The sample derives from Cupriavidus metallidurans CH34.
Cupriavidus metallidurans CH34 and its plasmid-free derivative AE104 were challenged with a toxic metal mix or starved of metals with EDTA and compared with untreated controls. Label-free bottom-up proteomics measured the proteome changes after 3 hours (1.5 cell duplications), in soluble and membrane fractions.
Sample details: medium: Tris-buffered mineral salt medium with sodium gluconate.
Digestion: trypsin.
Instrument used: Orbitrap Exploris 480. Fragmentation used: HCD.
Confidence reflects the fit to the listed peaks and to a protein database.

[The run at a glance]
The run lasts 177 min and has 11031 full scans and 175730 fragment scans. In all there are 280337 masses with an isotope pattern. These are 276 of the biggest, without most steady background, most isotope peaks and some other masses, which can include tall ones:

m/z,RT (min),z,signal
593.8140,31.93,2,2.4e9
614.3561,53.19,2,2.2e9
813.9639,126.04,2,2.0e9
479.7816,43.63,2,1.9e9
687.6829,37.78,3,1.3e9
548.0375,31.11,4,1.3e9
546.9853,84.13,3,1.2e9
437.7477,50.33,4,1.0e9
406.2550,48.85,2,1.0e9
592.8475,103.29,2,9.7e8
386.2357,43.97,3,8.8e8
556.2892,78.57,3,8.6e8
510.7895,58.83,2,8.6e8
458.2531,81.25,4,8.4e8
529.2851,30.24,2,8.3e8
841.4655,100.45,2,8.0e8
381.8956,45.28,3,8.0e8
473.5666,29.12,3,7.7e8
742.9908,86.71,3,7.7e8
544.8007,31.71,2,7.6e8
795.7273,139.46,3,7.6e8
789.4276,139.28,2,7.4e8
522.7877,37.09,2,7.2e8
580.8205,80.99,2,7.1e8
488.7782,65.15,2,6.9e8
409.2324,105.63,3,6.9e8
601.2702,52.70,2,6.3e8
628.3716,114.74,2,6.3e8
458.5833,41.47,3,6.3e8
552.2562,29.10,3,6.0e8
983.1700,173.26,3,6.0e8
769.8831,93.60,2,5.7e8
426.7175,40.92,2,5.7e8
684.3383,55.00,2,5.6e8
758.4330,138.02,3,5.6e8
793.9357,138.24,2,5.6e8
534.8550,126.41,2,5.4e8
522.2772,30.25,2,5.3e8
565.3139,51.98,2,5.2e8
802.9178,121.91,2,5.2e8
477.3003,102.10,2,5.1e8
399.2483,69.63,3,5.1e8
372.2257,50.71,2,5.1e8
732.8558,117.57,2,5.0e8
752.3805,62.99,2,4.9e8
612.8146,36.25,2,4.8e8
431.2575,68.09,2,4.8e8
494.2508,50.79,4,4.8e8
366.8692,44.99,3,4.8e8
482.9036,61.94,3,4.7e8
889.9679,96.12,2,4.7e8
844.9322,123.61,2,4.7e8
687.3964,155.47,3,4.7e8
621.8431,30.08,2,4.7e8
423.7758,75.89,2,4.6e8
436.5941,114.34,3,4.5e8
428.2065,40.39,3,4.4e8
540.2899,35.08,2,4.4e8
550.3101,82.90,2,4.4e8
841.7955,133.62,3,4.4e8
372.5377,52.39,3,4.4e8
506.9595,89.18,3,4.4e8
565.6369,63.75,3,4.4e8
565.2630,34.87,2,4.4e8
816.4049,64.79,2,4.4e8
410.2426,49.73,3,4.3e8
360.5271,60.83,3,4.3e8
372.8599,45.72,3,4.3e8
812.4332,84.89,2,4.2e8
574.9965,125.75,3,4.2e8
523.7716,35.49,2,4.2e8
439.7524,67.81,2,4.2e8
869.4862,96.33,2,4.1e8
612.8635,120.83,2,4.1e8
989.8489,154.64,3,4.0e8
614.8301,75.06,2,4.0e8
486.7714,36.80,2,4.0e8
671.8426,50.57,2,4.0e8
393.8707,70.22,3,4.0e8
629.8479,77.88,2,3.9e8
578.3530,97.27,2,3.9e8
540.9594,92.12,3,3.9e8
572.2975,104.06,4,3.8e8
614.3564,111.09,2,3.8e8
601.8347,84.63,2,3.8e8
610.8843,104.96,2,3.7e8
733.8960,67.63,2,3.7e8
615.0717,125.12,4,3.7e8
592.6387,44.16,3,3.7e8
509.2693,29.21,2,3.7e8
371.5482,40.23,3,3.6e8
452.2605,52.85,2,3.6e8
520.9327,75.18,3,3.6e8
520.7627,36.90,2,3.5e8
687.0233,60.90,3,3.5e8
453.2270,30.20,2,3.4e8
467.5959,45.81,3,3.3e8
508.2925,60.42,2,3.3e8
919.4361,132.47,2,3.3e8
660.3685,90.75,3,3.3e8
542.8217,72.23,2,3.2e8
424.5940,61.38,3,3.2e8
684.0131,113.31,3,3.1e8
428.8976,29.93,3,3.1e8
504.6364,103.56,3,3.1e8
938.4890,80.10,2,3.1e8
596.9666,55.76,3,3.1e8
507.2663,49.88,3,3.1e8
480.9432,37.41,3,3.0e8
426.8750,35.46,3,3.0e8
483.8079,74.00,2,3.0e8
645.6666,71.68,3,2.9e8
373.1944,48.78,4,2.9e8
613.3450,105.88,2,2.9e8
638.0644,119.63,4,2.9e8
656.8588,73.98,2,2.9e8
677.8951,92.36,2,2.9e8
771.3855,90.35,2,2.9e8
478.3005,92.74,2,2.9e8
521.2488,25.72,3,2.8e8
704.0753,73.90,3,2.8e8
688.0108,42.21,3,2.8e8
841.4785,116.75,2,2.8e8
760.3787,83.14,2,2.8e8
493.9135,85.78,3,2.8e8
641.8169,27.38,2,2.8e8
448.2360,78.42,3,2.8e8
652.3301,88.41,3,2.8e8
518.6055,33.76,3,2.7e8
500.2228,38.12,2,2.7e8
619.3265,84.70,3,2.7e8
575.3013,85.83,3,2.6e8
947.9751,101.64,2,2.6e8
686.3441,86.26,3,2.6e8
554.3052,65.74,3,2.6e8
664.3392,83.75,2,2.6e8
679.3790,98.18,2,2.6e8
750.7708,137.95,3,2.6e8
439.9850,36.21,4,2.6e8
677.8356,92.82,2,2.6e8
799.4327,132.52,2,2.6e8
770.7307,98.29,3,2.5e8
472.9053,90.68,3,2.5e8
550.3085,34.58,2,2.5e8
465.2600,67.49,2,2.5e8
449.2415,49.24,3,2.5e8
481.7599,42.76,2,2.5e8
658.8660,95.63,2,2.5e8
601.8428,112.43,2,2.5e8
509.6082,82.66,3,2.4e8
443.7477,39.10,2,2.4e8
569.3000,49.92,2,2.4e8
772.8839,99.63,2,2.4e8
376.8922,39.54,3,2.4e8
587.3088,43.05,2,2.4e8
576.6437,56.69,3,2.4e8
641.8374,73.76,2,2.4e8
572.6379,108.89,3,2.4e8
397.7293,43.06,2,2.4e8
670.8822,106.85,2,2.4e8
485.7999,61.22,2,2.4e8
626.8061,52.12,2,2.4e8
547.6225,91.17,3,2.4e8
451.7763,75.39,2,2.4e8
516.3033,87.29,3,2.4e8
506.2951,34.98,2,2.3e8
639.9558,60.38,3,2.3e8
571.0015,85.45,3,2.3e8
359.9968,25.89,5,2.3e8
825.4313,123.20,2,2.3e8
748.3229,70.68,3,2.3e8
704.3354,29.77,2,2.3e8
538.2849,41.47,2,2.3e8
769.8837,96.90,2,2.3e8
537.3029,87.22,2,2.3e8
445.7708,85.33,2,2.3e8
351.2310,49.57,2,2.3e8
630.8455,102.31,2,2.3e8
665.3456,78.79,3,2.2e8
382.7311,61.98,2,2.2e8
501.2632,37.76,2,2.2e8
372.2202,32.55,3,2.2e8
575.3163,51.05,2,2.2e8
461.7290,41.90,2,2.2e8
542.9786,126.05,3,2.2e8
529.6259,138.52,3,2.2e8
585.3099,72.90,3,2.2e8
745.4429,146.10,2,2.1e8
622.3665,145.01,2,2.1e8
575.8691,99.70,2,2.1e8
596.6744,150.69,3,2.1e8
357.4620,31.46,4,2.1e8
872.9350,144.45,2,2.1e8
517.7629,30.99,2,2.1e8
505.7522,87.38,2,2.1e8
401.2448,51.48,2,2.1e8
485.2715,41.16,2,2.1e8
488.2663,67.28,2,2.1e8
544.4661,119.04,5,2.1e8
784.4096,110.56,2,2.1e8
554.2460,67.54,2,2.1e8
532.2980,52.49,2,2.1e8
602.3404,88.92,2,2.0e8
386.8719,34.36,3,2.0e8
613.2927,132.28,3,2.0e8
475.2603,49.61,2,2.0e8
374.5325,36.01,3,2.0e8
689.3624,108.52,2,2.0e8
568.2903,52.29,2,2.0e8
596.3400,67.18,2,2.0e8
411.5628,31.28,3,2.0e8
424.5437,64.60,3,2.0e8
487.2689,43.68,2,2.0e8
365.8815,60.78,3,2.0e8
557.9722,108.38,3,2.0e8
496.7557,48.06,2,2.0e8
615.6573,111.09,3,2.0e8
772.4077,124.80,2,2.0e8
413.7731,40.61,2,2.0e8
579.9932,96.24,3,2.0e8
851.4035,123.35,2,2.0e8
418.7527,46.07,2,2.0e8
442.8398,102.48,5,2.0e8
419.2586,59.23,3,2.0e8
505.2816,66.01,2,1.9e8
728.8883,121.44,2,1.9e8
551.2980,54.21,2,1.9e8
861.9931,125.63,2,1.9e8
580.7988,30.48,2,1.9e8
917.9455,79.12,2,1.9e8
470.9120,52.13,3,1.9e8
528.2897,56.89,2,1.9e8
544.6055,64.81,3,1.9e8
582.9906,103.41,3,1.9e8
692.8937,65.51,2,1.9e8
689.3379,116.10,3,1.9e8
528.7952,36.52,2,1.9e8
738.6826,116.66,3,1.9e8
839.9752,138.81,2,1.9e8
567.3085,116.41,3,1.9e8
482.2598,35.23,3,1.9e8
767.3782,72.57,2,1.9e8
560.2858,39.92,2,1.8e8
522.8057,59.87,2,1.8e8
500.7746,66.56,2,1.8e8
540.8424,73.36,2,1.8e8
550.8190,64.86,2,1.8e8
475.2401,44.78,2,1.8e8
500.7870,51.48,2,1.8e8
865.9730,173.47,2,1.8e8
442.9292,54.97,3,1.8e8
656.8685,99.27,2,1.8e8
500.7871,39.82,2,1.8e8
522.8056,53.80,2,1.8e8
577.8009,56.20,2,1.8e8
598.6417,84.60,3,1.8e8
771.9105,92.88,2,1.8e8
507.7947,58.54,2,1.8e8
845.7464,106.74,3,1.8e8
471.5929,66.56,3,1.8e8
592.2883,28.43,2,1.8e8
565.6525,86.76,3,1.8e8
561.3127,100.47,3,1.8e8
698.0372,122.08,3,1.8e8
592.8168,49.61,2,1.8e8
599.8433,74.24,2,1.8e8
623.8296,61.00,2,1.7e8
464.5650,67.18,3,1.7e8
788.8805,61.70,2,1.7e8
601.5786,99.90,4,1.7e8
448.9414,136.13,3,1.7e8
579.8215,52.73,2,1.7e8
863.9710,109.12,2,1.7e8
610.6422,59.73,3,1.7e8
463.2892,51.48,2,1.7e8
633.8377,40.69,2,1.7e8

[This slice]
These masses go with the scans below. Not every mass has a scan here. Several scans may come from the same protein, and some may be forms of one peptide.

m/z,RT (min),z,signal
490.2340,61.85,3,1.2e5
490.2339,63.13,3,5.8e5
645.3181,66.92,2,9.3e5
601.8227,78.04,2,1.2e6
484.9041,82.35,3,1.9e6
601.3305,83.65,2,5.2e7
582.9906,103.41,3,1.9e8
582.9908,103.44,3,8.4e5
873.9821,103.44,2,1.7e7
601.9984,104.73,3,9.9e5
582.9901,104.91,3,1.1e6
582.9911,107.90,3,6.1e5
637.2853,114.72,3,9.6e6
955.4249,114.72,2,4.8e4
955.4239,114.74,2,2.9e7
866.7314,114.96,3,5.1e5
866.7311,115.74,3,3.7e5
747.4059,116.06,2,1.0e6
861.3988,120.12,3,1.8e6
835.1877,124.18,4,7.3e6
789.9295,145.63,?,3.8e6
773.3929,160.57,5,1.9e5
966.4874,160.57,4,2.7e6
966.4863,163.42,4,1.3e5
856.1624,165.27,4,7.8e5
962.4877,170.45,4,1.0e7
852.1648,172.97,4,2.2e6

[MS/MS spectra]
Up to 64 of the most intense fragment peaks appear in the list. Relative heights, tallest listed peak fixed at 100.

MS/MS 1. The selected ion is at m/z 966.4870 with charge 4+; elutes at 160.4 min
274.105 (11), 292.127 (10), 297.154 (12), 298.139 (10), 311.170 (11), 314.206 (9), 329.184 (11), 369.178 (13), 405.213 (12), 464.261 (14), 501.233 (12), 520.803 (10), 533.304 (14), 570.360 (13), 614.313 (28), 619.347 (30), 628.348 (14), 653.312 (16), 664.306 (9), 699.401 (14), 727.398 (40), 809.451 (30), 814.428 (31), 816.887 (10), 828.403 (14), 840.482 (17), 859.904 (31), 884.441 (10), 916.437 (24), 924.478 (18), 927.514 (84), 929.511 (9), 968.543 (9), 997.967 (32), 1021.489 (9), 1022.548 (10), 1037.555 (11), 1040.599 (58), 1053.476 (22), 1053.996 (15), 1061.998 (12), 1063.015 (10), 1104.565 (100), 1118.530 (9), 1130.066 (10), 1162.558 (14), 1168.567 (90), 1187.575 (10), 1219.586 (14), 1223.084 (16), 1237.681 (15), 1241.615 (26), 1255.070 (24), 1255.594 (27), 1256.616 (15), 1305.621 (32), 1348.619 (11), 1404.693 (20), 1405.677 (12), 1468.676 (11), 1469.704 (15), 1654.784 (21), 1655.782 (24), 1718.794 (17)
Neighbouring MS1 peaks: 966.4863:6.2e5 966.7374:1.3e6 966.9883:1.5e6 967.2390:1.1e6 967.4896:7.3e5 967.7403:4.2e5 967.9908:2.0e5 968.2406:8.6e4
Assignments: y5 (533.304) | y7 (809.451) | y8 (924.478) | y10 (1168.567) | y11 (1305.621) | y11(2+) (653.312) | y12 (1468.676) | y14 (1718.794) | y14(2+) (859.904) | y15(2+) (916.437) | y16(2+) (997.967) | y17(2+) (1061.998) | y18(2+) (1118.530) | b3 (314.206) | b5 (570.360) | b6 (699.401) | b7 (814.428) | b8 (927.514) | b8(2+) (464.261) | b9 (1040.599) | b9(2+) (520.803) | b11(2+) (628.348) | y10-64 (1104.565) | y12-64 (1404.693) | y14-64 (1654.784) | y15-64(2+) (884.441) | y17-17(2+) (1053.476) | b11-18 (1237.681) | b11-18(2+) (619.347) | int ADS (274.105) | int QY (292.127) | int IQS-18 (311.170) | int IQS (329.184) | int LQY (405.213) | int KQED (501.233) | y14-64 iso1 (1655.782)
Possible peptides:
1) TVIKQEDLIQSVADSLQYISYYHPM(+15.99)DYITSLGR: 0.95

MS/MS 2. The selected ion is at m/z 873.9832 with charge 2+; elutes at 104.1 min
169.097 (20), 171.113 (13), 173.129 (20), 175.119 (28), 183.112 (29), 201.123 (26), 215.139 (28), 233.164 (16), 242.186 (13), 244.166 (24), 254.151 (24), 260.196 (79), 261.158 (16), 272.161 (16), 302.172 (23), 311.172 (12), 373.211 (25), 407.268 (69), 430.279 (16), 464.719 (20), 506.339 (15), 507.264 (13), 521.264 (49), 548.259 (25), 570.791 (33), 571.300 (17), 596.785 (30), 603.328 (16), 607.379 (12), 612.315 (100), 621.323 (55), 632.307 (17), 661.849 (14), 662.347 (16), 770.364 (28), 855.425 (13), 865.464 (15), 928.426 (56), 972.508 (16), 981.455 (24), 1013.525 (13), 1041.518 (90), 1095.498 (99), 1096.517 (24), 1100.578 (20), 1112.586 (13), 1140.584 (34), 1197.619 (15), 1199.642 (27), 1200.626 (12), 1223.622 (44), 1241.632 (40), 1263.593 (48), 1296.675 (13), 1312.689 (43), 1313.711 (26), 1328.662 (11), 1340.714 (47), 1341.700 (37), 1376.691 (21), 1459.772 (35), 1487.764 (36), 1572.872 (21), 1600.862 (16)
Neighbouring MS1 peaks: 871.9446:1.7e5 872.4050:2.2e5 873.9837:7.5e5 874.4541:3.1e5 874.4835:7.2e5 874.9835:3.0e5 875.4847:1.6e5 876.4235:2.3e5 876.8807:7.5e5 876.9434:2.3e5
Assignments: y2 (260.196) | y3 (407.268) | y4 (506.339) | y5 (607.379) | b6 (770.364) | b8 (928.426) | b8(2+) (464.719) | b9 (1041.518) | b9(2+) (521.264) | b10 (1140.584) | b10(2+) (570.791) | b11 (1241.632) | b11(2+) (621.323) | b12 (1340.714) | b13 (1487.764) | b14 (1600.862) | y2-18 (242.186) | y14-18 (1572.872) | b11-18 (1223.622) | b11-18(2+) (612.315) | b12-18(2+) (661.849) | b12-17(2+) (662.347) | a9 (1013.525) | a10 (1112.586) | a13 (1459.772) | p-17(2+) (865.464) | int GI (171.113) | int VT-28 (173.129) | int VT-18 (183.112) | int VT (201.123) | int TGI-18 (254.151) | int TGI (272.161)
Possible peptides:
1) RPLC(+57.02)QDTGIVTVFLK: 0.99

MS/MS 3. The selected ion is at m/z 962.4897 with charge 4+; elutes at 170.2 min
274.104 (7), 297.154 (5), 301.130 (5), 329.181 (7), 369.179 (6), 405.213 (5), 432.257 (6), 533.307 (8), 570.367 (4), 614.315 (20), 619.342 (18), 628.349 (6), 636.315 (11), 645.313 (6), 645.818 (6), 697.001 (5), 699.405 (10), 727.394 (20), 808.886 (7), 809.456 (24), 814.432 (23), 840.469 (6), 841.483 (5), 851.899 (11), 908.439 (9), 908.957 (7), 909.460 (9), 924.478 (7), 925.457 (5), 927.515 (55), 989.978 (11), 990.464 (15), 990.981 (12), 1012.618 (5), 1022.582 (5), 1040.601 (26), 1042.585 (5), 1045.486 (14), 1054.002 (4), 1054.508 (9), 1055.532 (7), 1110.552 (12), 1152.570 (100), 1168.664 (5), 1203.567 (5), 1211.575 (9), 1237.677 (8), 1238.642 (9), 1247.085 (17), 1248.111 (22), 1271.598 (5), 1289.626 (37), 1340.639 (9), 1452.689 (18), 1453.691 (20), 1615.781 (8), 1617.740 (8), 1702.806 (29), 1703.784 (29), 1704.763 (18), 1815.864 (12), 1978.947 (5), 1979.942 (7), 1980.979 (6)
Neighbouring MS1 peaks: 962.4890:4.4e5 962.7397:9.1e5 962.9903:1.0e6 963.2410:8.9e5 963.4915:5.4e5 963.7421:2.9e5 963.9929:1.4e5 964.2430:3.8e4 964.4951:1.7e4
Compared with scan 1, the neutral mass is about 15.99 Da lighter. The peaks in common include scan 1's b6, b7, b8, b9, b11(2+), y5, y7 and y8. Shifted by that mass, divided by the ion's charge: that scan's y10 to 1152.570, y11 to 1289.626, y11(2+) to 645.313, y12 to 1452.689, y14 to 1702.806.
Assignments: y4 (432.257) | y5 (533.307) | y7 (809.456) | y8 (924.478) | y9 (1055.532) | y10 (1152.570) | y11 (1289.626) | y11(2+) (645.313) | y12 (1452.689) | y13 (1615.781) | y14 (1702.806) | y14(2+) (851.899) | y15 (1815.864) | y15(2+) (908.439) | y16 (1978.947) | y16(2+) (989.978) | y17(2+) (1054.002) | y18(2+) (1110.552) | y20(2+) (1211.575) | y21(2+) (1247.085) | b5 (570.367) | b6 (699.405) | b7 (814.432) | b8 (927.515) | b9 (1040.601) | b10 (1168.664) | b11(2+) (628.349) | y11-18 (1271.598) | y11-18(2+) (636.315) | y17-17(2+) (1045.486) | b9-18 (1022.582) | b11-18 (1237.677) | b11-17 (1238.642) | b11-18(2+) (619.342) | b25-17(2+) (1453.691) | int ADS (274.104) | int YH (301.130) | int IQS (329.181) | int LQY (405.213) | y11(2+) iso1 (645.818) | y17(2+) iso1 (1054.508) | y16 iso1 (1979.942)
Possible peptides:
1) TVIKQEDLIQSVADSLQYISYYHPMDYITSLGR: 0.99

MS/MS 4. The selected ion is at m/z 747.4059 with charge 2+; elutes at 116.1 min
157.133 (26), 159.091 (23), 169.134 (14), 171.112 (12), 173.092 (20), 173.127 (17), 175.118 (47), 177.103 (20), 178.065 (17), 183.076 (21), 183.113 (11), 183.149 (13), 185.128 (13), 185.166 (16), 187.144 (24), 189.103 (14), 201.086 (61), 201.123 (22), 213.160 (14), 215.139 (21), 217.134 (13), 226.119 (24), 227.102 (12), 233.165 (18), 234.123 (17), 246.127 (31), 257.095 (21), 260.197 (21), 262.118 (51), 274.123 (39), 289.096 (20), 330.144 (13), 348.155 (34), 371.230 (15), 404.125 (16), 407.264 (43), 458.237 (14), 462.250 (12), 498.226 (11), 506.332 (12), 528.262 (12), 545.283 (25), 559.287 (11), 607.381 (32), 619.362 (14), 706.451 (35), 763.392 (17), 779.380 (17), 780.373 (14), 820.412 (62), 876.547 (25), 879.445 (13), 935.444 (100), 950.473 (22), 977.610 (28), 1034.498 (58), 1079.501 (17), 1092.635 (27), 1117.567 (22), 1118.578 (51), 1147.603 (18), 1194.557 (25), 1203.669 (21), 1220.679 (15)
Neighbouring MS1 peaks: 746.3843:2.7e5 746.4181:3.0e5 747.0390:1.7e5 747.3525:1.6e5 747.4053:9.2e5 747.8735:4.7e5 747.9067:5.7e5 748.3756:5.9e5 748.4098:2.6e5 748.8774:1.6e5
Against scan 2, this peptide measures about 253.15 Da lighter. Recurring here: that scan's y2, y3, y4 and y5.
Assignments: y2 (260.197) | y3 (407.264) | y4 (506.332) | y5 (607.381) | y6 (706.451) | y8 (876.547) | y9 (977.610) | y10 (1092.635) | y11 (1220.679) | b2 (274.123) | y11-17 (1203.669) | a2 (246.127) | int TGIV (371.230) | int C(+57.02)QD (404.125)
Possible peptides:
1) LC(+57.02)QDTGIVTVFLK: 0.99

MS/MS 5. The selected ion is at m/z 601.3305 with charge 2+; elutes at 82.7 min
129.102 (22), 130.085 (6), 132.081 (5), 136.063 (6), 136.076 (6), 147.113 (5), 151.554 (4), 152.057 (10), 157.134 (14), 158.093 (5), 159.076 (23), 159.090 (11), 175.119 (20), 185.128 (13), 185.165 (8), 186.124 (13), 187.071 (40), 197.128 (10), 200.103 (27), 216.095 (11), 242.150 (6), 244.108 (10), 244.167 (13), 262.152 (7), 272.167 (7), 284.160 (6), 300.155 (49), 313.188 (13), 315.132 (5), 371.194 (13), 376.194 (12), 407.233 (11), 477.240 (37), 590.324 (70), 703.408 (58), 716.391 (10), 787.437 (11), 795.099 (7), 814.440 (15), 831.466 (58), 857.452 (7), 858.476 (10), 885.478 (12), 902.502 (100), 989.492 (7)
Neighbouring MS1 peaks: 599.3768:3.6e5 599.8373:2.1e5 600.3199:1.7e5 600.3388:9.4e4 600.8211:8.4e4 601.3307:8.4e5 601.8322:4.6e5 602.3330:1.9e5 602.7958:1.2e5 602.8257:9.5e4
Assignments: y1 (175.119) | y2 (262.152) | y3 (376.194) | y4 (477.240) | y5 (590.324) | y6 (703.408) | y7 (831.466) | y8 (902.502) | b2 (187.071) | b3 (300.155) | b4 (371.194) | y1-17 (158.093) | y7-17 (814.440) | y7-18(2+) (407.233) | y8-17 (885.478) | a2 (159.076) | int AI-28 (157.134) | int AI (185.128) | int AQ (200.103) | int TN (216.095) | int QI (242.150) | int IAQ (313.188)
Possible peptides:
1) DAIAQILTNSR: 0.99

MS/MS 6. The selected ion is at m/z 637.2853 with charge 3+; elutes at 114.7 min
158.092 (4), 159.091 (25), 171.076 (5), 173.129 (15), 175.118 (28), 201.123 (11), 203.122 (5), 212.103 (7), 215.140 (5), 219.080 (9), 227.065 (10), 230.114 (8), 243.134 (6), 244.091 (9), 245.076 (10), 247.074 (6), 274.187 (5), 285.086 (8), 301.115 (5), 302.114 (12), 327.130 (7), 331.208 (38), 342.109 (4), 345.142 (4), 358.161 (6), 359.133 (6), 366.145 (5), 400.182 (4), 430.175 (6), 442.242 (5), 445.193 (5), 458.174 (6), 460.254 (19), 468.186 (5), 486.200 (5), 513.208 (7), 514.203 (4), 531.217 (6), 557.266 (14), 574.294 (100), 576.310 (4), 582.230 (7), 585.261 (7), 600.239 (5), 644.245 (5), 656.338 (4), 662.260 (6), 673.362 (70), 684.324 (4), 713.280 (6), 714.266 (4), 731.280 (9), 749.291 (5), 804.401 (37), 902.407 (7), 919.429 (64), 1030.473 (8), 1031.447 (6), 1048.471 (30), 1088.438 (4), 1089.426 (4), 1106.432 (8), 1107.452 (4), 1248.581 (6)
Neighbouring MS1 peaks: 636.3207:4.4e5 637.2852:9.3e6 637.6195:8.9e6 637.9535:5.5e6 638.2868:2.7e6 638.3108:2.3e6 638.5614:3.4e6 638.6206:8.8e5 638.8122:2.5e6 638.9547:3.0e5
Assignments: y1 (175.118) | y2 (274.187) | y3 (331.208) | y4 (460.254) | y5 (574.294) | y6 (673.362) | y7 (804.401) | y8 (919.429) | y9 (1048.471) | y11 (1248.581) | b2 (302.114) | b3 (359.133) | b4 (430.175) | b5 (531.217) | b6 (662.260) | b7 (749.291) | y1-17 (158.092) | y4-18 (442.242) | y5-17 (557.266) | y6-17 (656.338) | y8-17 (902.407) | y9-17 (1031.447) | b5-18 (513.208) | b6-18 (644.245) | b7-18 (731.280) | b10-18 (1088.438) | int SL-28 (173.129) | int SL (201.123) | int GAT-18 (212.103) | int LE-28 (215.140) | int MS (219.080) | int ED-18 (227.065) | int GAT (230.114) | int LE (243.134) | int NE (244.091) | int ED (245.076) | int DM (247.074) | int NEG (301.115) | int DGAT (345.142) | int LED (358.161) | int VNEG (400.182) | int SLED (445.193) | imm. W (159.091)
Possible peptides:
1) WDGATMSLEDMVNEGVR: 0.99

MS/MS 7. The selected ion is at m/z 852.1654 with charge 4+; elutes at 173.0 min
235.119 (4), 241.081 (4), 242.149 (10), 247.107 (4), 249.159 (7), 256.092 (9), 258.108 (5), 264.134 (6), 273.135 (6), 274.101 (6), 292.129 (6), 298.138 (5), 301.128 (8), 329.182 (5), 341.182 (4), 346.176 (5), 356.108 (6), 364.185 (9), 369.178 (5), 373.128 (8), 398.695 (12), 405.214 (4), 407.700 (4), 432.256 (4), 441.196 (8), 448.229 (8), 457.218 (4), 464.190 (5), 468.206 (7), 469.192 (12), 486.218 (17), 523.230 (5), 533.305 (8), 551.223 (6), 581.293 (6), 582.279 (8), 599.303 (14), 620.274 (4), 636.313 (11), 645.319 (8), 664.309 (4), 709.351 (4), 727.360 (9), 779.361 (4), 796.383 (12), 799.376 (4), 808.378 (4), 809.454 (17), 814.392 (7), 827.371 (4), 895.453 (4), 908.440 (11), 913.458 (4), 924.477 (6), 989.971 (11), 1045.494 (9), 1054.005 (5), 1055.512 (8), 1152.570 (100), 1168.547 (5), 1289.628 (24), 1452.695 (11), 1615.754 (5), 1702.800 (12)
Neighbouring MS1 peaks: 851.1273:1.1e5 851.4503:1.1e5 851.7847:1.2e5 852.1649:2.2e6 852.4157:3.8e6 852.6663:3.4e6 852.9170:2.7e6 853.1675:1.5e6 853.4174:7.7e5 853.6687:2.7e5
Compared with scan 3, the neutral mass is about 441.30 Da lighter. Shared peaks include scan 3's y11, y11(2+), y12, y13, y14, y15(2+), y16(2+) and y17(2+). Shifted by that mass: that scan's b6 to 258.108 (b2 here), b8 to 486.218 (b4 here), b9 to 599.303 (b5 here), b10 to 727.360 (b6 here).
Assignments: y4 (432.256) | y5 (533.305) | y7 (809.454) | y8 (924.477) | y9 (1055.512) | y10 (1152.570) | y11 (1289.628) | y11(2+) (645.319) | y12 (1452.695) | y13 (1615.754) | y13(2+) (808.378) | y14 (1702.800) | y15(2+) (908.440) | y16(2+) (989.971) | y17(2+) (1054.005) | b2 (258.108) | b4 (486.218) | b5 (599.303) | b6 (727.360) | b7 (814.392) | b8 (913.458) | y11-18(2+) (636.313) | y13-18(2+) (799.376) | y17-17(2+) (1045.494) | b2-17 (241.081) | b3-17 (356.108) | b4-18 (468.206) | b4-17 (469.192) | b5-18 (581.293) | b5-17 (582.279) | b6-18 (709.351) | b7-18 (796.383) | b8-18 (895.453) | b11-18 (1168.547) | int HP (235.119) | int IQ (242.149) | int ADS-18 (256.092) | int QY-28 (264.134) | int YH-28 (273.135) | int ADS (274.101) | int QY (292.129) | int YH (301.128) | int IQS (329.182) | int YIS-18 (346.176) | int YIS (364.185) | int LQY (405.214) | int YYH (464.190) | int SYYH (551.223) | int PMDYI (620.274)
Possible peptides:
1) QEDLIQSVADSLQYISYYHPMDYITSLGR: 0.99

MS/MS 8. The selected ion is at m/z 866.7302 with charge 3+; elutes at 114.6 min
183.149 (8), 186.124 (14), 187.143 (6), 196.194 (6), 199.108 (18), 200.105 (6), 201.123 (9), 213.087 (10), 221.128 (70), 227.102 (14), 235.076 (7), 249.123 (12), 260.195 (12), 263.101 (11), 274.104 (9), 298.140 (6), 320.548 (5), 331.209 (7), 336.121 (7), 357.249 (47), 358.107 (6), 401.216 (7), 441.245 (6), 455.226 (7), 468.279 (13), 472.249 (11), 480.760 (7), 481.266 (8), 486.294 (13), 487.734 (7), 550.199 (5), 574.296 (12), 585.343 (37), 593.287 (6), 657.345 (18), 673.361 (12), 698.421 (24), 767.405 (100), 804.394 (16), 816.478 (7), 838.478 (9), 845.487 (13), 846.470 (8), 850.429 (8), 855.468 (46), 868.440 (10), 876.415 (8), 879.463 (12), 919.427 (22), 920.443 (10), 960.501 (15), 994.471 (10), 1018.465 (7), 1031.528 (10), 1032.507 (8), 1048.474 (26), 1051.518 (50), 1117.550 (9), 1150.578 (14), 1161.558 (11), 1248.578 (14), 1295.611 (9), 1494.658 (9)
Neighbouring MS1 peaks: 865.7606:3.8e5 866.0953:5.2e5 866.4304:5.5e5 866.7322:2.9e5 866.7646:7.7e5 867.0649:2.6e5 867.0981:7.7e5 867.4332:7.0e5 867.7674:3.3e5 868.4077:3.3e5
Against scan 6, this peptide measures about 688.33 Da heavier. The peaks in common include scan 6's y3, y5, y6, y7, y8, y9 and y11.
Assignments: y3 (331.209) | y5 (574.296) | y6 (673.361) | y7 (804.394) | y8 (919.427) | y9 (1048.474) | y10 (1161.558) | y11 (1248.578) | b8(2+) (487.734) | b11-18(2+) (593.287)
Possible peptides:
1) VGM(+15.99)NVRWDGATM(+15.99)SLEDMVNEGVR: 0.90

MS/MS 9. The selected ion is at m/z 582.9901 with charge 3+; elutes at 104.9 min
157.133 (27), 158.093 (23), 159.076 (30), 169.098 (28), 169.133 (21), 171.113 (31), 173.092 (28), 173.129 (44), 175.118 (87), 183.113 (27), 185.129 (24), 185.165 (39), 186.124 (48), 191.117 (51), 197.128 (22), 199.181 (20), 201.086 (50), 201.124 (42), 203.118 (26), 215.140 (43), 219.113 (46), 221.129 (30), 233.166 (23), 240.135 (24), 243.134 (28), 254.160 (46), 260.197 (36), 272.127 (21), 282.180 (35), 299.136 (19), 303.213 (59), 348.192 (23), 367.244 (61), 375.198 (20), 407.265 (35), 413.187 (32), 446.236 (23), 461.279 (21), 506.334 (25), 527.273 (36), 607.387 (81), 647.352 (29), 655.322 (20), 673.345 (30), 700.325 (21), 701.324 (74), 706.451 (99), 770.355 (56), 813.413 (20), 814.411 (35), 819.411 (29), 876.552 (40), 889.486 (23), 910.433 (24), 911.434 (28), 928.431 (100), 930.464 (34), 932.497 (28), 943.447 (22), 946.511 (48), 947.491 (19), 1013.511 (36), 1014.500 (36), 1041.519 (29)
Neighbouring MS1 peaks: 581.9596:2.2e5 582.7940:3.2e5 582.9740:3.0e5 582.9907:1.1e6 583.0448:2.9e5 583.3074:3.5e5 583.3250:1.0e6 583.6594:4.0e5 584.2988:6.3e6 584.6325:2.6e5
The same neutral mass as scan 2, in a different charge state. The peaks in common include that scan's b6, b8, b9, y2, y3, y4 and y5.
Assignments: y2 (260.197) | y3 (407.265) | y4 (506.334) | y5 (607.387) | y6 (706.451) | y8 (876.552) | b2 (254.160) | b3 (367.244) | b4 (527.273) | b5 (655.322) | b6 (770.355) | b8 (928.431) | b9 (1041.519) | b3-18(2+) (175.118) | b8-18 (910.433) | a9 (1013.511) | int TVF (348.192) | b8-18 iso1 (911.434)
Possible peptides:
1) RPLC(+57.02)QDTGIVTVFLK: 0.99

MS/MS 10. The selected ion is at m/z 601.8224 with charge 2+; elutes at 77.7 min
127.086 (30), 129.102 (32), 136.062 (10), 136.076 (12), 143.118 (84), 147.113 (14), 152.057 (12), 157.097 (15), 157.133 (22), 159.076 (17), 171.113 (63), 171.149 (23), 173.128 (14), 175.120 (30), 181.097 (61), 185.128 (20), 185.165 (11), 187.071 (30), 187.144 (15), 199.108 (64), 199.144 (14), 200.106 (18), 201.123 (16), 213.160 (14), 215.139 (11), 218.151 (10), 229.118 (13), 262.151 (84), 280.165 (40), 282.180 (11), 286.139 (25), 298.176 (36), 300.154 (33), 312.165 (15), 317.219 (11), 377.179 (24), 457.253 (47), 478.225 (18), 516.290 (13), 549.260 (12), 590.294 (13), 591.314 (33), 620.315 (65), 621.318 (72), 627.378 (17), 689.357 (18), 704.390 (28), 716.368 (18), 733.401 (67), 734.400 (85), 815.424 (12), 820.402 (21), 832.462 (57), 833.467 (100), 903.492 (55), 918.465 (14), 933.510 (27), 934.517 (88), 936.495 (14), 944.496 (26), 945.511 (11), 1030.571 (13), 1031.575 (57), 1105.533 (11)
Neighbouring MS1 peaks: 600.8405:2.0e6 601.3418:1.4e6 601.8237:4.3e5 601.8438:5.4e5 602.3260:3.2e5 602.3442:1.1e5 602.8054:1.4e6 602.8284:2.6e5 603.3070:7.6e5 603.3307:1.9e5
Compared with scan 5, the neutral mass is about 0.98 Da heavier. Shared peaks include that scan's b2, b3, y1 and y2. Moved by the same mass: that scan's y3 to 377.179, y4 to 478.225, y5 to 591.314, y6 to 704.390, y7 to 832.462.
Assignments: y1 (175.120) | y2 (262.151) | y3 (377.179) | y4 (478.225) | y5 (591.314) | y6 (704.390) | y7 (832.462) | y8 (903.492) | b2 (187.071) | b3 (300.154) | y7-17 (815.424) | a2 (159.076)
Possible peptides:
1) DAIAQILTN(+0.98)SR: 0.99

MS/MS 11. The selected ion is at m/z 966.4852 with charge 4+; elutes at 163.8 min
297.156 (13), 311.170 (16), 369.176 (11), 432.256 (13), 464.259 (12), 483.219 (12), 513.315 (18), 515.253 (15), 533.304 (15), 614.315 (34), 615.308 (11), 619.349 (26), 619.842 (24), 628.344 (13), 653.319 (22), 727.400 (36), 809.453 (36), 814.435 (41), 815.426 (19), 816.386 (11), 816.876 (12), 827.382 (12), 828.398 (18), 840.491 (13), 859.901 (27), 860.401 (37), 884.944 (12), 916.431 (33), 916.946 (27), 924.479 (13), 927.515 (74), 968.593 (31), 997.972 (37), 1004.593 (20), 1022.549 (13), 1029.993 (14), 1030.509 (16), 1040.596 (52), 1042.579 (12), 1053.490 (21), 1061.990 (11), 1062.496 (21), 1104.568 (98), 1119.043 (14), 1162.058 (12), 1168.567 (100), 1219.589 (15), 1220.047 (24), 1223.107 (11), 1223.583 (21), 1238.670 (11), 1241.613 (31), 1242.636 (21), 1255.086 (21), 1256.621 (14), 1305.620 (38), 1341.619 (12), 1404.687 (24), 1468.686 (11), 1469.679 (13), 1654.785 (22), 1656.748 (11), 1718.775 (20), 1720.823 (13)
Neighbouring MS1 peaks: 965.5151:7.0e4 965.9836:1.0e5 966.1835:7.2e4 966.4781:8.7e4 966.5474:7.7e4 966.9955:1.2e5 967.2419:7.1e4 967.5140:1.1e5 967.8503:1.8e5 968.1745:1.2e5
Same precursor as scan 1, but 3 min later. Recurring here: scan 1's y11, y11(2+), y12, y14, y14(2+), y15(2+), y16(2+) and y17(2+).
Assignments: y4 (432.256) | y5 (533.304) | y7 (809.453) | y8 (924.479) | y10 (1168.567) | y11 (1305.620) | y11(2+) (653.319) | y12 (1468.686) | y13(2+) (816.386) | y14 (1718.775) | y14(2+) (859.901) | y15(2+) (916.431) | y16(2+) (997.972) | y17(2+) (1061.990) | y19(2+) (1162.058) | y20(2+) (1219.589) | y21(2+) (1255.086) | b7 (814.435) | b8 (927.515) | b8(2+) (464.259) | b9 (1040.596) | b11(2+) (628.344) | y9-18 (1053.490) | y10-64 (1104.568) | y12-64 (1404.687) | y14-64 (1654.785) | y17-64(2+) (1029.993) | b11-17 (1238.670) | b11-18(2+) (619.349) | b11-17(2+) (619.842) | y14(2+) iso1 (860.401) | y17(2+) iso1 (1062.496) | y12 iso1 (1469.679)
Possible peptides:
1) TVIKQEDLIQSVADSLQYISYYHPM(+15.99)DYITSLGR: 0.95

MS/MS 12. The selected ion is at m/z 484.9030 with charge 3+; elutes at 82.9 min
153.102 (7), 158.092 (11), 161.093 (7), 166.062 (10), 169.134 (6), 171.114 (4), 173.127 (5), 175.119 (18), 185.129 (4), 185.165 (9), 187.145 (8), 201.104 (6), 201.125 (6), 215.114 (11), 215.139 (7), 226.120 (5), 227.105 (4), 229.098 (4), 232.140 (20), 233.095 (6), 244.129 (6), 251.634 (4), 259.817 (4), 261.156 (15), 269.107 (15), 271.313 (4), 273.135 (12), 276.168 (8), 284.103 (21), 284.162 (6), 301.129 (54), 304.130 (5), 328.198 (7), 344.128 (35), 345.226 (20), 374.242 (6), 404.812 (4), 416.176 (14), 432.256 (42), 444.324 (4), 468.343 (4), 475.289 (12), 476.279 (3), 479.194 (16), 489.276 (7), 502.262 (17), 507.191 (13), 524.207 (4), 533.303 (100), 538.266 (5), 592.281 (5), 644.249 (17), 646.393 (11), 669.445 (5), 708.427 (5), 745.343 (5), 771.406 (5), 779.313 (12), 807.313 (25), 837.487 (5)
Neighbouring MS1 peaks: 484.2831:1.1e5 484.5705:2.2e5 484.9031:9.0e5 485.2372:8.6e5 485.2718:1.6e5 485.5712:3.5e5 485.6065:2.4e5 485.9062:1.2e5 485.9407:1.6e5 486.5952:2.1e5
Assignments: y1 (175.119) | y2 (232.140) | y3 (345.226) | y4 (432.256) | y5 (533.303) | y6 (646.393) | b2 (301.129) | b5 (644.249) | b6 (807.313) | y1-17 (158.092) | y2-17 (215.114) | y3-17 (328.198) | a2 (273.135) | a6 (779.313) | int LG (171.114) | int SL-28 (173.127) | int IT-28 (187.145) | int PM-28 (201.104) | int SL (201.125) | int IT (215.139) | int PM (229.098) | int PMD (344.128) | int PMDY (507.191)
Possible peptides:
1) YHPMDYITSLGR: 0.99

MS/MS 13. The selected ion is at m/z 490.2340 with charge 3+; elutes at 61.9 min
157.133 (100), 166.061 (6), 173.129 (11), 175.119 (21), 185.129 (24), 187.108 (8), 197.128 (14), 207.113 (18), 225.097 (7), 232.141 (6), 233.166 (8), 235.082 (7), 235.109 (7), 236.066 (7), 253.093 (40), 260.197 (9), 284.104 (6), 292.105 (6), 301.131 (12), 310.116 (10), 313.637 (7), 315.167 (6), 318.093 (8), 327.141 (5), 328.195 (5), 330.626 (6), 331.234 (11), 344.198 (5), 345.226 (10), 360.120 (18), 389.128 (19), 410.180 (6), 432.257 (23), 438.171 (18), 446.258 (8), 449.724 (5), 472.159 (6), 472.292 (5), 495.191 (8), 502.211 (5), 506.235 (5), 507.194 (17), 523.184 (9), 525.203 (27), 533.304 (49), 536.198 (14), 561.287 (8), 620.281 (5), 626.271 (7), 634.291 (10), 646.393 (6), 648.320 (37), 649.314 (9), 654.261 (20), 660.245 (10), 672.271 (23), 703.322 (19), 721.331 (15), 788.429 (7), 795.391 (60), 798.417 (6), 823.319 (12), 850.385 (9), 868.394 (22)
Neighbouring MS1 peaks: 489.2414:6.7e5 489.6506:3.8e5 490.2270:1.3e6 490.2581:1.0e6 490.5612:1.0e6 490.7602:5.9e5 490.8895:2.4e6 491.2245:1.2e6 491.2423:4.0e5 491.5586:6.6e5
Against scan 12, the neutral mass is about 15.99 Da heavier. The peaks in common include scan 12's b2, y1, y2, y3, y4, y5 and y6. Shifted by that mass: that scan's b5 to 660.245, b6 to 823.319.
Assignments: y1 (175.119) | y2 (232.141) | y3 (345.226) | y4 (432.257) | y5 (533.304) | y6 (646.393) | b2 (301.131) | b5 (660.245) | b5(2+) (330.626) | b6 (823.319) | y3-17 (328.195)
Possible peptides:
1) YHPM(+15.99)DYITSLGR: 0.98

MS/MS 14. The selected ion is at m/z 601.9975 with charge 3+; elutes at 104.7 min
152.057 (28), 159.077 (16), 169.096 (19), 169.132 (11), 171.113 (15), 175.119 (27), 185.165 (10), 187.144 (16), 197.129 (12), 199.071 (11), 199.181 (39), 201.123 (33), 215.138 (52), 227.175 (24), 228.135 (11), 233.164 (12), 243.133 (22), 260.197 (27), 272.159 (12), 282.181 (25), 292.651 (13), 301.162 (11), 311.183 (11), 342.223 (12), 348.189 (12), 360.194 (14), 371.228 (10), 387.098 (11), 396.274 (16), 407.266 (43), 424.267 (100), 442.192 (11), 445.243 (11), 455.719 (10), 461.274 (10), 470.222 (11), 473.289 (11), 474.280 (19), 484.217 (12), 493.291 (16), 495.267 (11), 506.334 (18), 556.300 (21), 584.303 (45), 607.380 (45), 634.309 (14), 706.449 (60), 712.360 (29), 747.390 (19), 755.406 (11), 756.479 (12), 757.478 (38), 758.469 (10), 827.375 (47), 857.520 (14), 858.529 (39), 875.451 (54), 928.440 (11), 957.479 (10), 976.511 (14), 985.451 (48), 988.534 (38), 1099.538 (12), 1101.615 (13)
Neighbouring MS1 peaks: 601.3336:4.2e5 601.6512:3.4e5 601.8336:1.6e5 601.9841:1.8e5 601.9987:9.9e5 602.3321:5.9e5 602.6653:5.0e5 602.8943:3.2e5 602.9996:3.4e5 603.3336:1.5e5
Compared with scan 2, this peptide measures about 57.02 Da heavier. Shared peaks include scan 2's y2, y3, y4 and y5. Shifted by that mass: that scan's b6 to 827.375, b8 to 985.451.
Assignments: y2 (260.197) | y3 (407.266) | y4 (506.334) | y5 (607.380) | y6 (706.449) | b2 (311.183) | b3 (424.267) | b4 (584.303) | b4(2+) (292.651) | b5 (712.360) | b6 (827.375) | b7 (928.440) | b8 (985.451) | b7-18(2+) (455.719) | b8-18(2+) (484.217) | a3 (396.274) | a4 (556.300) | int TG (159.077) | int GI (171.113) | int VT (201.123) | int TGI (272.159) | int TVF (348.189) | int TGIV (371.228) | int TVFL (461.274)
Possible peptides:
1) (+57.02)-RPLC(+57.02)QDTGIVTVFLK: 0.75
2) anything else: 0.25

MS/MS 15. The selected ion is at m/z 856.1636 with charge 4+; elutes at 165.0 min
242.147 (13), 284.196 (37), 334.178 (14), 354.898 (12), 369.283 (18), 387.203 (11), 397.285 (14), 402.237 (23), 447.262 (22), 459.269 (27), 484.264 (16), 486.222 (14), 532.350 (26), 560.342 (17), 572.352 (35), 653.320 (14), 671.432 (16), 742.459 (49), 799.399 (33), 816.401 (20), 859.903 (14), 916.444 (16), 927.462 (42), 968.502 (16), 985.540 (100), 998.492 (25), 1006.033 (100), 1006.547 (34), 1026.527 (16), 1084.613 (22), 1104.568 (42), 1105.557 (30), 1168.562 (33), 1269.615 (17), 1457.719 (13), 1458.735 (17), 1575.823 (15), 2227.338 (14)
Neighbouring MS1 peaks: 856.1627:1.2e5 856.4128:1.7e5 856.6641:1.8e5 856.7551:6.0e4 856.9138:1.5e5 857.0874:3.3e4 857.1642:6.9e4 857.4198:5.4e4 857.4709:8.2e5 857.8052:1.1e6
Relative to scan 7, this peptide measures about 15.99 Da heavier. Recurring here: that scan's b4. Moved by the same mass, divided by the ion's charge: that scan's y11(2+) to 653.320, y15(2+) to 916.444.
Assignments: y11(2+) (653.320) | y14(2+) (859.903) | y15(2+) (916.444) | b4 (486.222) | y10-64 (1104.568)
Possible peptides:
1) QEDLIQSVADSLQYISYYHPM(+15.99)DYITSLGR: 0.60
2) anything else: 0.40

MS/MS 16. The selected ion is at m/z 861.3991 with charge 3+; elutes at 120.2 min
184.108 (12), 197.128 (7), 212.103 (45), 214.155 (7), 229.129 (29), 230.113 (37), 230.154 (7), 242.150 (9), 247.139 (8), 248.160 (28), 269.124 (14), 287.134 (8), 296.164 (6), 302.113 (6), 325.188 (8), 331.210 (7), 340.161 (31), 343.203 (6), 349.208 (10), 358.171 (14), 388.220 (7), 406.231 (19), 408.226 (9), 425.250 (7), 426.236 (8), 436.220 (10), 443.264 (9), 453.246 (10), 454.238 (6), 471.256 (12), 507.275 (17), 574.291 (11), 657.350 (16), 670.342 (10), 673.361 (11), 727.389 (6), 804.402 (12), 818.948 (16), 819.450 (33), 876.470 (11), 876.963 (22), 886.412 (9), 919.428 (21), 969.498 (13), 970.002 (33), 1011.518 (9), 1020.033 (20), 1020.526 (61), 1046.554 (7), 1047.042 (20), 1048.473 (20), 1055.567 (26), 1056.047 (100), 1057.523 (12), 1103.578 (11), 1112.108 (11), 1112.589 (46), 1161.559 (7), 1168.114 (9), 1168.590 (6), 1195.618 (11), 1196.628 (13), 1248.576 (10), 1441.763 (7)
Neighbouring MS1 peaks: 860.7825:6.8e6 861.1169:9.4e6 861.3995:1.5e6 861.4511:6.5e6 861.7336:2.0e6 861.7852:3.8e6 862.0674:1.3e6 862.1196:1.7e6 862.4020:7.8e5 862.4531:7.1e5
Relative to scan 8, this peptide measures about 15.99 Da lighter. Shared peaks include that scan's y3, y5, y6, y7, y8, y9, y10 and y11.
Assignments: y3 (331.210) | y5 (574.291) | y6 (673.361) | y7 (804.402) | y8 (919.428) | y9 (1048.473) | y10 (1161.559) | y11 (1248.576) | b6 (657.350)
Possible peptides:
1) VGMNVRWDGATM(+15.99)SLEDMVNEGVR: 0.85
2) anything else: 0.15
Likely also present: AGTQLATWDALTRPIVSEYTGTTK (3+, m/z 860.78): b3 (230.113) | y2 (248.160) | y3 (349.208) | b4 (358.171) | y4 (406.231) | b5 (471.256) | y5 (507.275) | y6 (670.342) | y8 (886.412) | y11 (1195.618)

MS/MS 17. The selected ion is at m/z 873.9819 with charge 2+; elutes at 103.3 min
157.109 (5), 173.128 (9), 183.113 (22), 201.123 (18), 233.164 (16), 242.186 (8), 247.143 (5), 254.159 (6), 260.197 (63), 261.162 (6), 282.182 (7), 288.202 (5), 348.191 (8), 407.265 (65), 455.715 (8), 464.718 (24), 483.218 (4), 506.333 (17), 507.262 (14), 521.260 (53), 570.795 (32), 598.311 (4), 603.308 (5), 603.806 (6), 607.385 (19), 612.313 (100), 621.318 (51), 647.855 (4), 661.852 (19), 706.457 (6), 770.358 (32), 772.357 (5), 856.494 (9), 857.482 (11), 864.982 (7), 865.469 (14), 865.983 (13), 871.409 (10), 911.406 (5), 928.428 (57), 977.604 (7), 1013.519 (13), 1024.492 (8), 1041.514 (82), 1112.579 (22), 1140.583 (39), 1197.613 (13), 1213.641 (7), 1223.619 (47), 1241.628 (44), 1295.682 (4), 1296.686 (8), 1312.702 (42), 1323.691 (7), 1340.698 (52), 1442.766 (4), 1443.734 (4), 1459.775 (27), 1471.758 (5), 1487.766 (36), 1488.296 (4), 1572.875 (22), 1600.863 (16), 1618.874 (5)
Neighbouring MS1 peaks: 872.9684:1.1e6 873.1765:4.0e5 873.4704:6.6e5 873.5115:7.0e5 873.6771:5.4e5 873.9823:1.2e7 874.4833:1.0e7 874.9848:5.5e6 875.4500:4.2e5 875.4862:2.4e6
The same neutral mass as scan 9, at another charge, but 2 min earlier. Shared peaks include that scan's b2, b6, b8, b9, y2, y3, y4 and y5.
Assignments: y2 (260.197) | y3 (407.265) | y4 (506.333) | y5 (607.385) | y9 (977.604) | b2 (254.159) | b6 (770.358) | b7 (871.409) | b8 (928.428) | b8(2+) (464.718) | b9 (1041.514) | b9(2+) (521.260) | b10 (1140.583) | b10(2+) (570.795) | b11 (1241.628) | b11(2+) (621.318) | b12 (1340.698) | b13 (1487.766) | b14 (1600.863) | y2-18 (242.186) | b8-17 (911.406) | b8-18(2+) (455.715) | b9-17 (1024.492) | b11-18 (1223.619) | b11-18(2+) (612.313) | b12-18(2+) (661.852) | a9 (1013.519) | a11 (1213.641) | a12 (1312.702) | a13 (1459.775) | p-18(2+) (864.982) | p-17(2+) (865.469) | int VT-28 (173.128) | int VT-18 (183.113) | int VT (201.123) | int FL-28 (233.164) | int VF (247.143) | int FL (261.162) | int TVF (348.191)
Possible peptides:
1) RPLC(+57.02)QDTGIVTVFLK: 0.99

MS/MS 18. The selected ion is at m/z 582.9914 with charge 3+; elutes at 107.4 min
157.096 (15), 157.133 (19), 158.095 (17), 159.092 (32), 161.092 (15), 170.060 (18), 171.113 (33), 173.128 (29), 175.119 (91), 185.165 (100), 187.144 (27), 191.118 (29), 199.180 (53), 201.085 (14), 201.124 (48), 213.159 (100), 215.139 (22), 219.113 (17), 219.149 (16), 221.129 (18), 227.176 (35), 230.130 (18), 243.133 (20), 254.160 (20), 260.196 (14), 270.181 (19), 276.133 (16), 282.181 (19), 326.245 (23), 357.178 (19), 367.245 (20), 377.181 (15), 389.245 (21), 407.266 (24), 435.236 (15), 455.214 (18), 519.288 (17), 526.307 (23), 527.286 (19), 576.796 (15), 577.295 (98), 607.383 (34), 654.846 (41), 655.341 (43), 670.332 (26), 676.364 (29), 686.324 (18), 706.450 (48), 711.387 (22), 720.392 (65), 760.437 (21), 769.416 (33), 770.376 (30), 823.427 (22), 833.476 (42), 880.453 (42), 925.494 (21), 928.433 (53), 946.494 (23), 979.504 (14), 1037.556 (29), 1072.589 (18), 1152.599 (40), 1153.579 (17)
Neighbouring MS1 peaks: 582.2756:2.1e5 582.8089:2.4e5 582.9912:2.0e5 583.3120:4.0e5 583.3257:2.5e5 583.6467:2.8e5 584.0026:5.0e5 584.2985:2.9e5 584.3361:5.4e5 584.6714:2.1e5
Same neutral mass as scan 2, in a different charge state, but 3 min later. Shared peaks include scan 2's b6, b8, y2, y3 and y5.
Assignments: y2 (260.196) | y3 (407.266) | y5 (607.383) | y6 (706.450) | b2 (254.160) | b3 (367.245) | b4 (527.286) | b5 (655.341) | b6 (770.376) | b8 (928.433) | b3-18(2+) (175.119) | int GIV (270.181)
Possible peptides:
1) RPLC(+57.02)QDTGIVTVFLK: 0.99
Likely also present: KSPDELVVGFVSISDR (3+, m/z 583.31): y3 (377.181) | y5 (577.295) | y6 (676.364) | b7 (769.416) | y7 (823.427) | y8 (880.453)

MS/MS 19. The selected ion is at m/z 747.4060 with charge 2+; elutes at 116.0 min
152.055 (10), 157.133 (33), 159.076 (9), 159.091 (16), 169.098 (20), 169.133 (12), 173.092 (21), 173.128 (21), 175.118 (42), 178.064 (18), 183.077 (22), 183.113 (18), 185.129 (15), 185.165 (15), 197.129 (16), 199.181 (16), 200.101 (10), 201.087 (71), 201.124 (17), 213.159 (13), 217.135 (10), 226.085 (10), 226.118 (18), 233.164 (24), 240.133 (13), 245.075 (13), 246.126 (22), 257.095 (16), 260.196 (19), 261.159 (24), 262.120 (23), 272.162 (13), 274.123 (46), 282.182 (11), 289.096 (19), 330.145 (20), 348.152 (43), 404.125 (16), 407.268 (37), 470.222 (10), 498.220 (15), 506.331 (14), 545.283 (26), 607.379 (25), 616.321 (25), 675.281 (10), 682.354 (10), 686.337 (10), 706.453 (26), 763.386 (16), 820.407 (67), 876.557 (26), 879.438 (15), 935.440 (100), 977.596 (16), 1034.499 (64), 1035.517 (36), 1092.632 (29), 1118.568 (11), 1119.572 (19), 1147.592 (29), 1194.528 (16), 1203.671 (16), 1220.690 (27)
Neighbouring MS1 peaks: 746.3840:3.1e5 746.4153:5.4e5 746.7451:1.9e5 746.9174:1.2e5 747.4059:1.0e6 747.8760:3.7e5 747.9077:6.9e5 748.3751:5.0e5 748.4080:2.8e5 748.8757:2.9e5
The same precursor as scan 4 and at about the same time. The peaks in common include that scan's y3, y4, y5, y6, y8, y9, y10 and y11.
Assignments: y2 (260.196) | y3 (407.268) | y4 (506.331) | y5 (607.379) | y6 (706.453) | y8 (876.557) | y9 (977.596) | y10 (1092.632) | y11 (1220.690) | b2 (274.123) | b6 (675.281) | y11-17 (1203.671) | y12-17(2+) (682.354) | a2 (246.126) | int TGI (272.162) | int C(+57.02)QD (404.125)
Possible peptides:
1) LC(+57.02)QDTGIVTVFLK: 0.99

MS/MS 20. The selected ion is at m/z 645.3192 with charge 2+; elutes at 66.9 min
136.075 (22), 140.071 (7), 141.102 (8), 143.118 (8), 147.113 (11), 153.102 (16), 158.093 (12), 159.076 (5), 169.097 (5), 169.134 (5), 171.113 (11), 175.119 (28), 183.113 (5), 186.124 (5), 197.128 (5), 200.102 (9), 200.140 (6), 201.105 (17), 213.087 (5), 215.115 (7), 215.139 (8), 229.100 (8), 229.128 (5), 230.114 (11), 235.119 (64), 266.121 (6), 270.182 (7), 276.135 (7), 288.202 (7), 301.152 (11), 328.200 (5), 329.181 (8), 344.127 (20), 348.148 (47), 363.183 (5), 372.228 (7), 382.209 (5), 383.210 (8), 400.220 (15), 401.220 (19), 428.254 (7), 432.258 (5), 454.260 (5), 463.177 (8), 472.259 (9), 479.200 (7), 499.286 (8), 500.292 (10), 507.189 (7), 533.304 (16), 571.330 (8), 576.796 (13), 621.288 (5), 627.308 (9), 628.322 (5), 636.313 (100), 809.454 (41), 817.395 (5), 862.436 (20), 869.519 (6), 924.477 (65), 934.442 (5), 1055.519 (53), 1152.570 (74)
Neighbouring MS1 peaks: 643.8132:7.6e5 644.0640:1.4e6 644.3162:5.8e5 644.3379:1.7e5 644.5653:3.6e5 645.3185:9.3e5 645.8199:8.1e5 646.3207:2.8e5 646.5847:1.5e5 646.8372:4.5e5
Against scan 12, the neutral mass is about 163.06 Da lighter. The peaks in common include that scan's y1, y4 and y5.
Assignments: y1 (175.119) | y4 (432.258) | y5 (533.304) | y7 (809.454) | y8 (924.477) | y9 (1055.519) | y10 (1152.570) | y10(2+) (576.796) | b2 (235.119) | y1-17 (158.093) | y2-17 (215.115) | y3-17 (328.200) | b3-18 (348.148) | b4-18 (463.177) | p-18(2+) (636.313) | int LG-28 (143.118) | int LG (171.113) | int IT-18 (197.128) | int PM-28 (201.105) | int IT (215.139) | int PM (229.100) | int PMD (344.127) | int PMDY (507.189) | imm. Y (136.075)
Possible peptides:
1) HPMDYITSLGR: 0.99

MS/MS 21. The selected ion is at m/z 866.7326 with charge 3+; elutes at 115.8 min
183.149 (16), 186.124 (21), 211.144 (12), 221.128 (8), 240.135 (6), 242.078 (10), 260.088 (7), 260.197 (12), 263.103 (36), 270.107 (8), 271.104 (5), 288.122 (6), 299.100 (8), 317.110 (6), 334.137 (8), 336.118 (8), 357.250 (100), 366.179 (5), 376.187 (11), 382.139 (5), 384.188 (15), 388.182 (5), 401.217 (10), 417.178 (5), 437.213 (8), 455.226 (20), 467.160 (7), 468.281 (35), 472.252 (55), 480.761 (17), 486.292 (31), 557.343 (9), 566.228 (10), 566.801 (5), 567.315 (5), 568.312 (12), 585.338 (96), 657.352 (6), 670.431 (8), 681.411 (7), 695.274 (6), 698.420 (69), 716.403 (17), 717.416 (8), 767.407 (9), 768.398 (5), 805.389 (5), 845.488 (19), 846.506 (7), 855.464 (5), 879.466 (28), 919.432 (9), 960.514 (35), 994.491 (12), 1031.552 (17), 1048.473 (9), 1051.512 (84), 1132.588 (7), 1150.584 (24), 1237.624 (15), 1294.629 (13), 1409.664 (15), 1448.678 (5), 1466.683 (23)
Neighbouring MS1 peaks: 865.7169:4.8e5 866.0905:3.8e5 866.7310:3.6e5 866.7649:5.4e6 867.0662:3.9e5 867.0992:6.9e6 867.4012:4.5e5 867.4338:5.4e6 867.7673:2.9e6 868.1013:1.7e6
Assignments: y8 (919.432) | y9 (1048.473) | b3-64 (240.135)
Possible peptides:
1) VGM(+15.99)NVRWDGATM(+15.99)SLEDMVNEGVR: 0.55
2) anything else: 0.45

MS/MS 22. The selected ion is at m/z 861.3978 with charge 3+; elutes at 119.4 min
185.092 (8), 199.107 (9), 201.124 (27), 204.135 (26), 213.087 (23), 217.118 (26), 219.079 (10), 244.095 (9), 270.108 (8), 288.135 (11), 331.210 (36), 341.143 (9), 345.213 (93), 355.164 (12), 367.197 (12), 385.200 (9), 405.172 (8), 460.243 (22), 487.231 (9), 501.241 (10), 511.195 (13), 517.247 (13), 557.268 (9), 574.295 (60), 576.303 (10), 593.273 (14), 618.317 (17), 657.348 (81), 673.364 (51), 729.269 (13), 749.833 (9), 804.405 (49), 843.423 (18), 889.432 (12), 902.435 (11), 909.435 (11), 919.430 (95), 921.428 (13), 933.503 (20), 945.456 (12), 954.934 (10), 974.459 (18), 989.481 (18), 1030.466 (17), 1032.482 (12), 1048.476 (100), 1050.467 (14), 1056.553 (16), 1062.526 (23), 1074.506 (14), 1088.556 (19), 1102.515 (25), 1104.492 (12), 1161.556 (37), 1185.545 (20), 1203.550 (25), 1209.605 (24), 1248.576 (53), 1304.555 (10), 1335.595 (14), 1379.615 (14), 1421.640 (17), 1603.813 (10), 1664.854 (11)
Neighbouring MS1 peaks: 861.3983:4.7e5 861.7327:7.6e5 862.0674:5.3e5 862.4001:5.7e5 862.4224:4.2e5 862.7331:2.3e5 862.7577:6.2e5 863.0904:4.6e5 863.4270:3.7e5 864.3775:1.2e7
Same precursor as scan 16. A modification may sit on another residue here, which would move the fragments between the two sites. Shared peaks include that scan's y3, y5, y6, y7, y8, y9, y10 and y11.
Assignments: y3 (331.210) | y5 (574.295) | y6 (673.364) | y7 (804.405) | y8 (919.430) | y9 (1048.476) | y10 (1161.556) | y11 (1248.576) | y12 (1379.615) | b5 (517.247) | b8 (974.459) | b10 (1102.515) | b11 (1203.550) | b13 (1421.640) | y5-17 (557.268) | y9-18 (1030.466) | y19-17(2+) (1074.506) | b11-18 (1185.545) | b11-18(2+) (593.273) | int SL (201.124) | int MS (219.079) | int NE (244.095)
Possible peptides:
1) VGM(+15.99)NVRWDGATMSLEDMVNEGVR: 0.95

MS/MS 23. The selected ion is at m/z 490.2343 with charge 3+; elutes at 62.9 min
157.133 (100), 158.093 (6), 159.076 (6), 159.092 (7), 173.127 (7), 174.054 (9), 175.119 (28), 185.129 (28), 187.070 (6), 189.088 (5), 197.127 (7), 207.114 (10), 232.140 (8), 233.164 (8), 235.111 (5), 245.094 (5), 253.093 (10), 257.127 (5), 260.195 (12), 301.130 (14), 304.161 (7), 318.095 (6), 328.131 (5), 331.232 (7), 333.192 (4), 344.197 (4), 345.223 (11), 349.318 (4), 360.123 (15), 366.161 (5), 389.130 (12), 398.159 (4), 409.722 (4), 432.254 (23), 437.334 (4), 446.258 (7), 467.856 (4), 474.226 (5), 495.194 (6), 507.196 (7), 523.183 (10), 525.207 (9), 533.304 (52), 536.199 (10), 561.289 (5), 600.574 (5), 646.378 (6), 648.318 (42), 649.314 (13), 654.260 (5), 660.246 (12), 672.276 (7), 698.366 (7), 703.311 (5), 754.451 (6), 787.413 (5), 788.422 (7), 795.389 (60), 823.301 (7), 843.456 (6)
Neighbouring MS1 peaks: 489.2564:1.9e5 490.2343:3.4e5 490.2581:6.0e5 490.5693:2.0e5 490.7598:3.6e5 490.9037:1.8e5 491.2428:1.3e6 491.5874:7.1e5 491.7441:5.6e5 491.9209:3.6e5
The same precursor as scan 13. Recurring here: that scan's b5, b6, y1, y2, y3, y4, y5 and y6.
Assignments: y1 (175.119) | y2 (232.140) | y3 (345.223) | y4 (432.254) | y5 (533.304) | y6 (646.378) | b2 (301.130) | b5 (660.246) | b6 (823.301) | y1-17 (158.093) | int PM(+15.99)D (360.123) | int PM(+15.99)DY (523.183)
Possible peptides:
1) YHPM(+15.99)DYITSLGR: 0.98

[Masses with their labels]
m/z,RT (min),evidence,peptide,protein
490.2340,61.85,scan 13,YHPM(+15.99)DYITSLGR,fumA
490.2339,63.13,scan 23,YHPM(+15.99)DYITSLGR,fumA
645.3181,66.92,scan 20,HPMDYITSLGR,fumA
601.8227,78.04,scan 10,DAIAQILTN(+0.98)SR,fumA
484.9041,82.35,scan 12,YHPMDYITSLGR,fumA
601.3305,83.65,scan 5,DAIAQILTNSR,fumA
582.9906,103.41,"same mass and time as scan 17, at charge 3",RPLC(+57.02)QDTGIVTVFLK,fumA
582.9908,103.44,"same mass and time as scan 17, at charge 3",RPLC(+57.02)QDTGIVTVFLK,fumA
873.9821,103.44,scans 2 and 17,RPLC(+57.02)QDTGIVTVFLK,fumA
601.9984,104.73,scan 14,(+57.02)-RPLC(+57.02)QDTGIVTVFLK (uncertain),"fumA, if the peptide is right"
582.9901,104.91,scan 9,RPLC(+57.02)QDTGIVTVFLK,fumA
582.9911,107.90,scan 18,RPLC(+57.02)QDTGIVTVFLK,fumA
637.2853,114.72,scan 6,WDGATMSLEDMVNEGVR,fumA
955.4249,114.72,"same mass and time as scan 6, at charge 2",WDGATMSLEDMVNEGVR,fumA
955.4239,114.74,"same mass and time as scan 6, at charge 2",WDGATMSLEDMVNEGVR,fumA
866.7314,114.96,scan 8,VGM(+15.99)NVRWDGATM(+15.99)SLEDMVNEGVR,fumA
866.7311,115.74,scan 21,VGM(+15.99)NVRWDGATM(+15.99)SLEDMVNEGVR (uncertain),"fumA, if the peptide is right"
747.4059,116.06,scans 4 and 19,LC(+57.02)QDTGIVTVFLK,fumA
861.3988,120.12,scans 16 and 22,VGM(+15.99)NVRWDGATMSLEDMVNEGVR,fumA
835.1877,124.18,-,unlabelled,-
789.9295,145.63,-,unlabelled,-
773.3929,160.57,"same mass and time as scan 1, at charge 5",TVIKQEDLIQSVADSLQYISYYHPM(+15.99)DYITSLGR,fumA
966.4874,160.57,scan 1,TVIKQEDLIQSVADSLQYISYYHPM(+15.99)DYITSLGR,fumA
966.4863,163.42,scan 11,TVIKQEDLIQSVADSLQYISYYHPM(+15.99)DYITSLGR,fumA
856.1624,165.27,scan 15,QEDLIQSVADSLQYISYYHPM(+15.99)DYITSLGR (uncertain),"fumA, if the peptide is right"
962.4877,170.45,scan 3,TVIKQEDLIQSVADSLQYISYYHPMDYITSLGR,fumA
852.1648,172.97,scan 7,QEDLIQSVADSLQYISYYHPMDYITSLGR,fumA

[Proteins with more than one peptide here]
- Scans 1, 2, 3, 4, 5, 6, 7, 8, 9, 10, 11, 12, 13, 16, 17, 18, 19, 20, 22 and 23: 9 peptides of Fumarate hydratase class I (fumA, Q1LL24). These scans cover residues 16-48, 60-70 and 77-114 of its 521 residues. Scans 14, 15 and 21 may belong here too.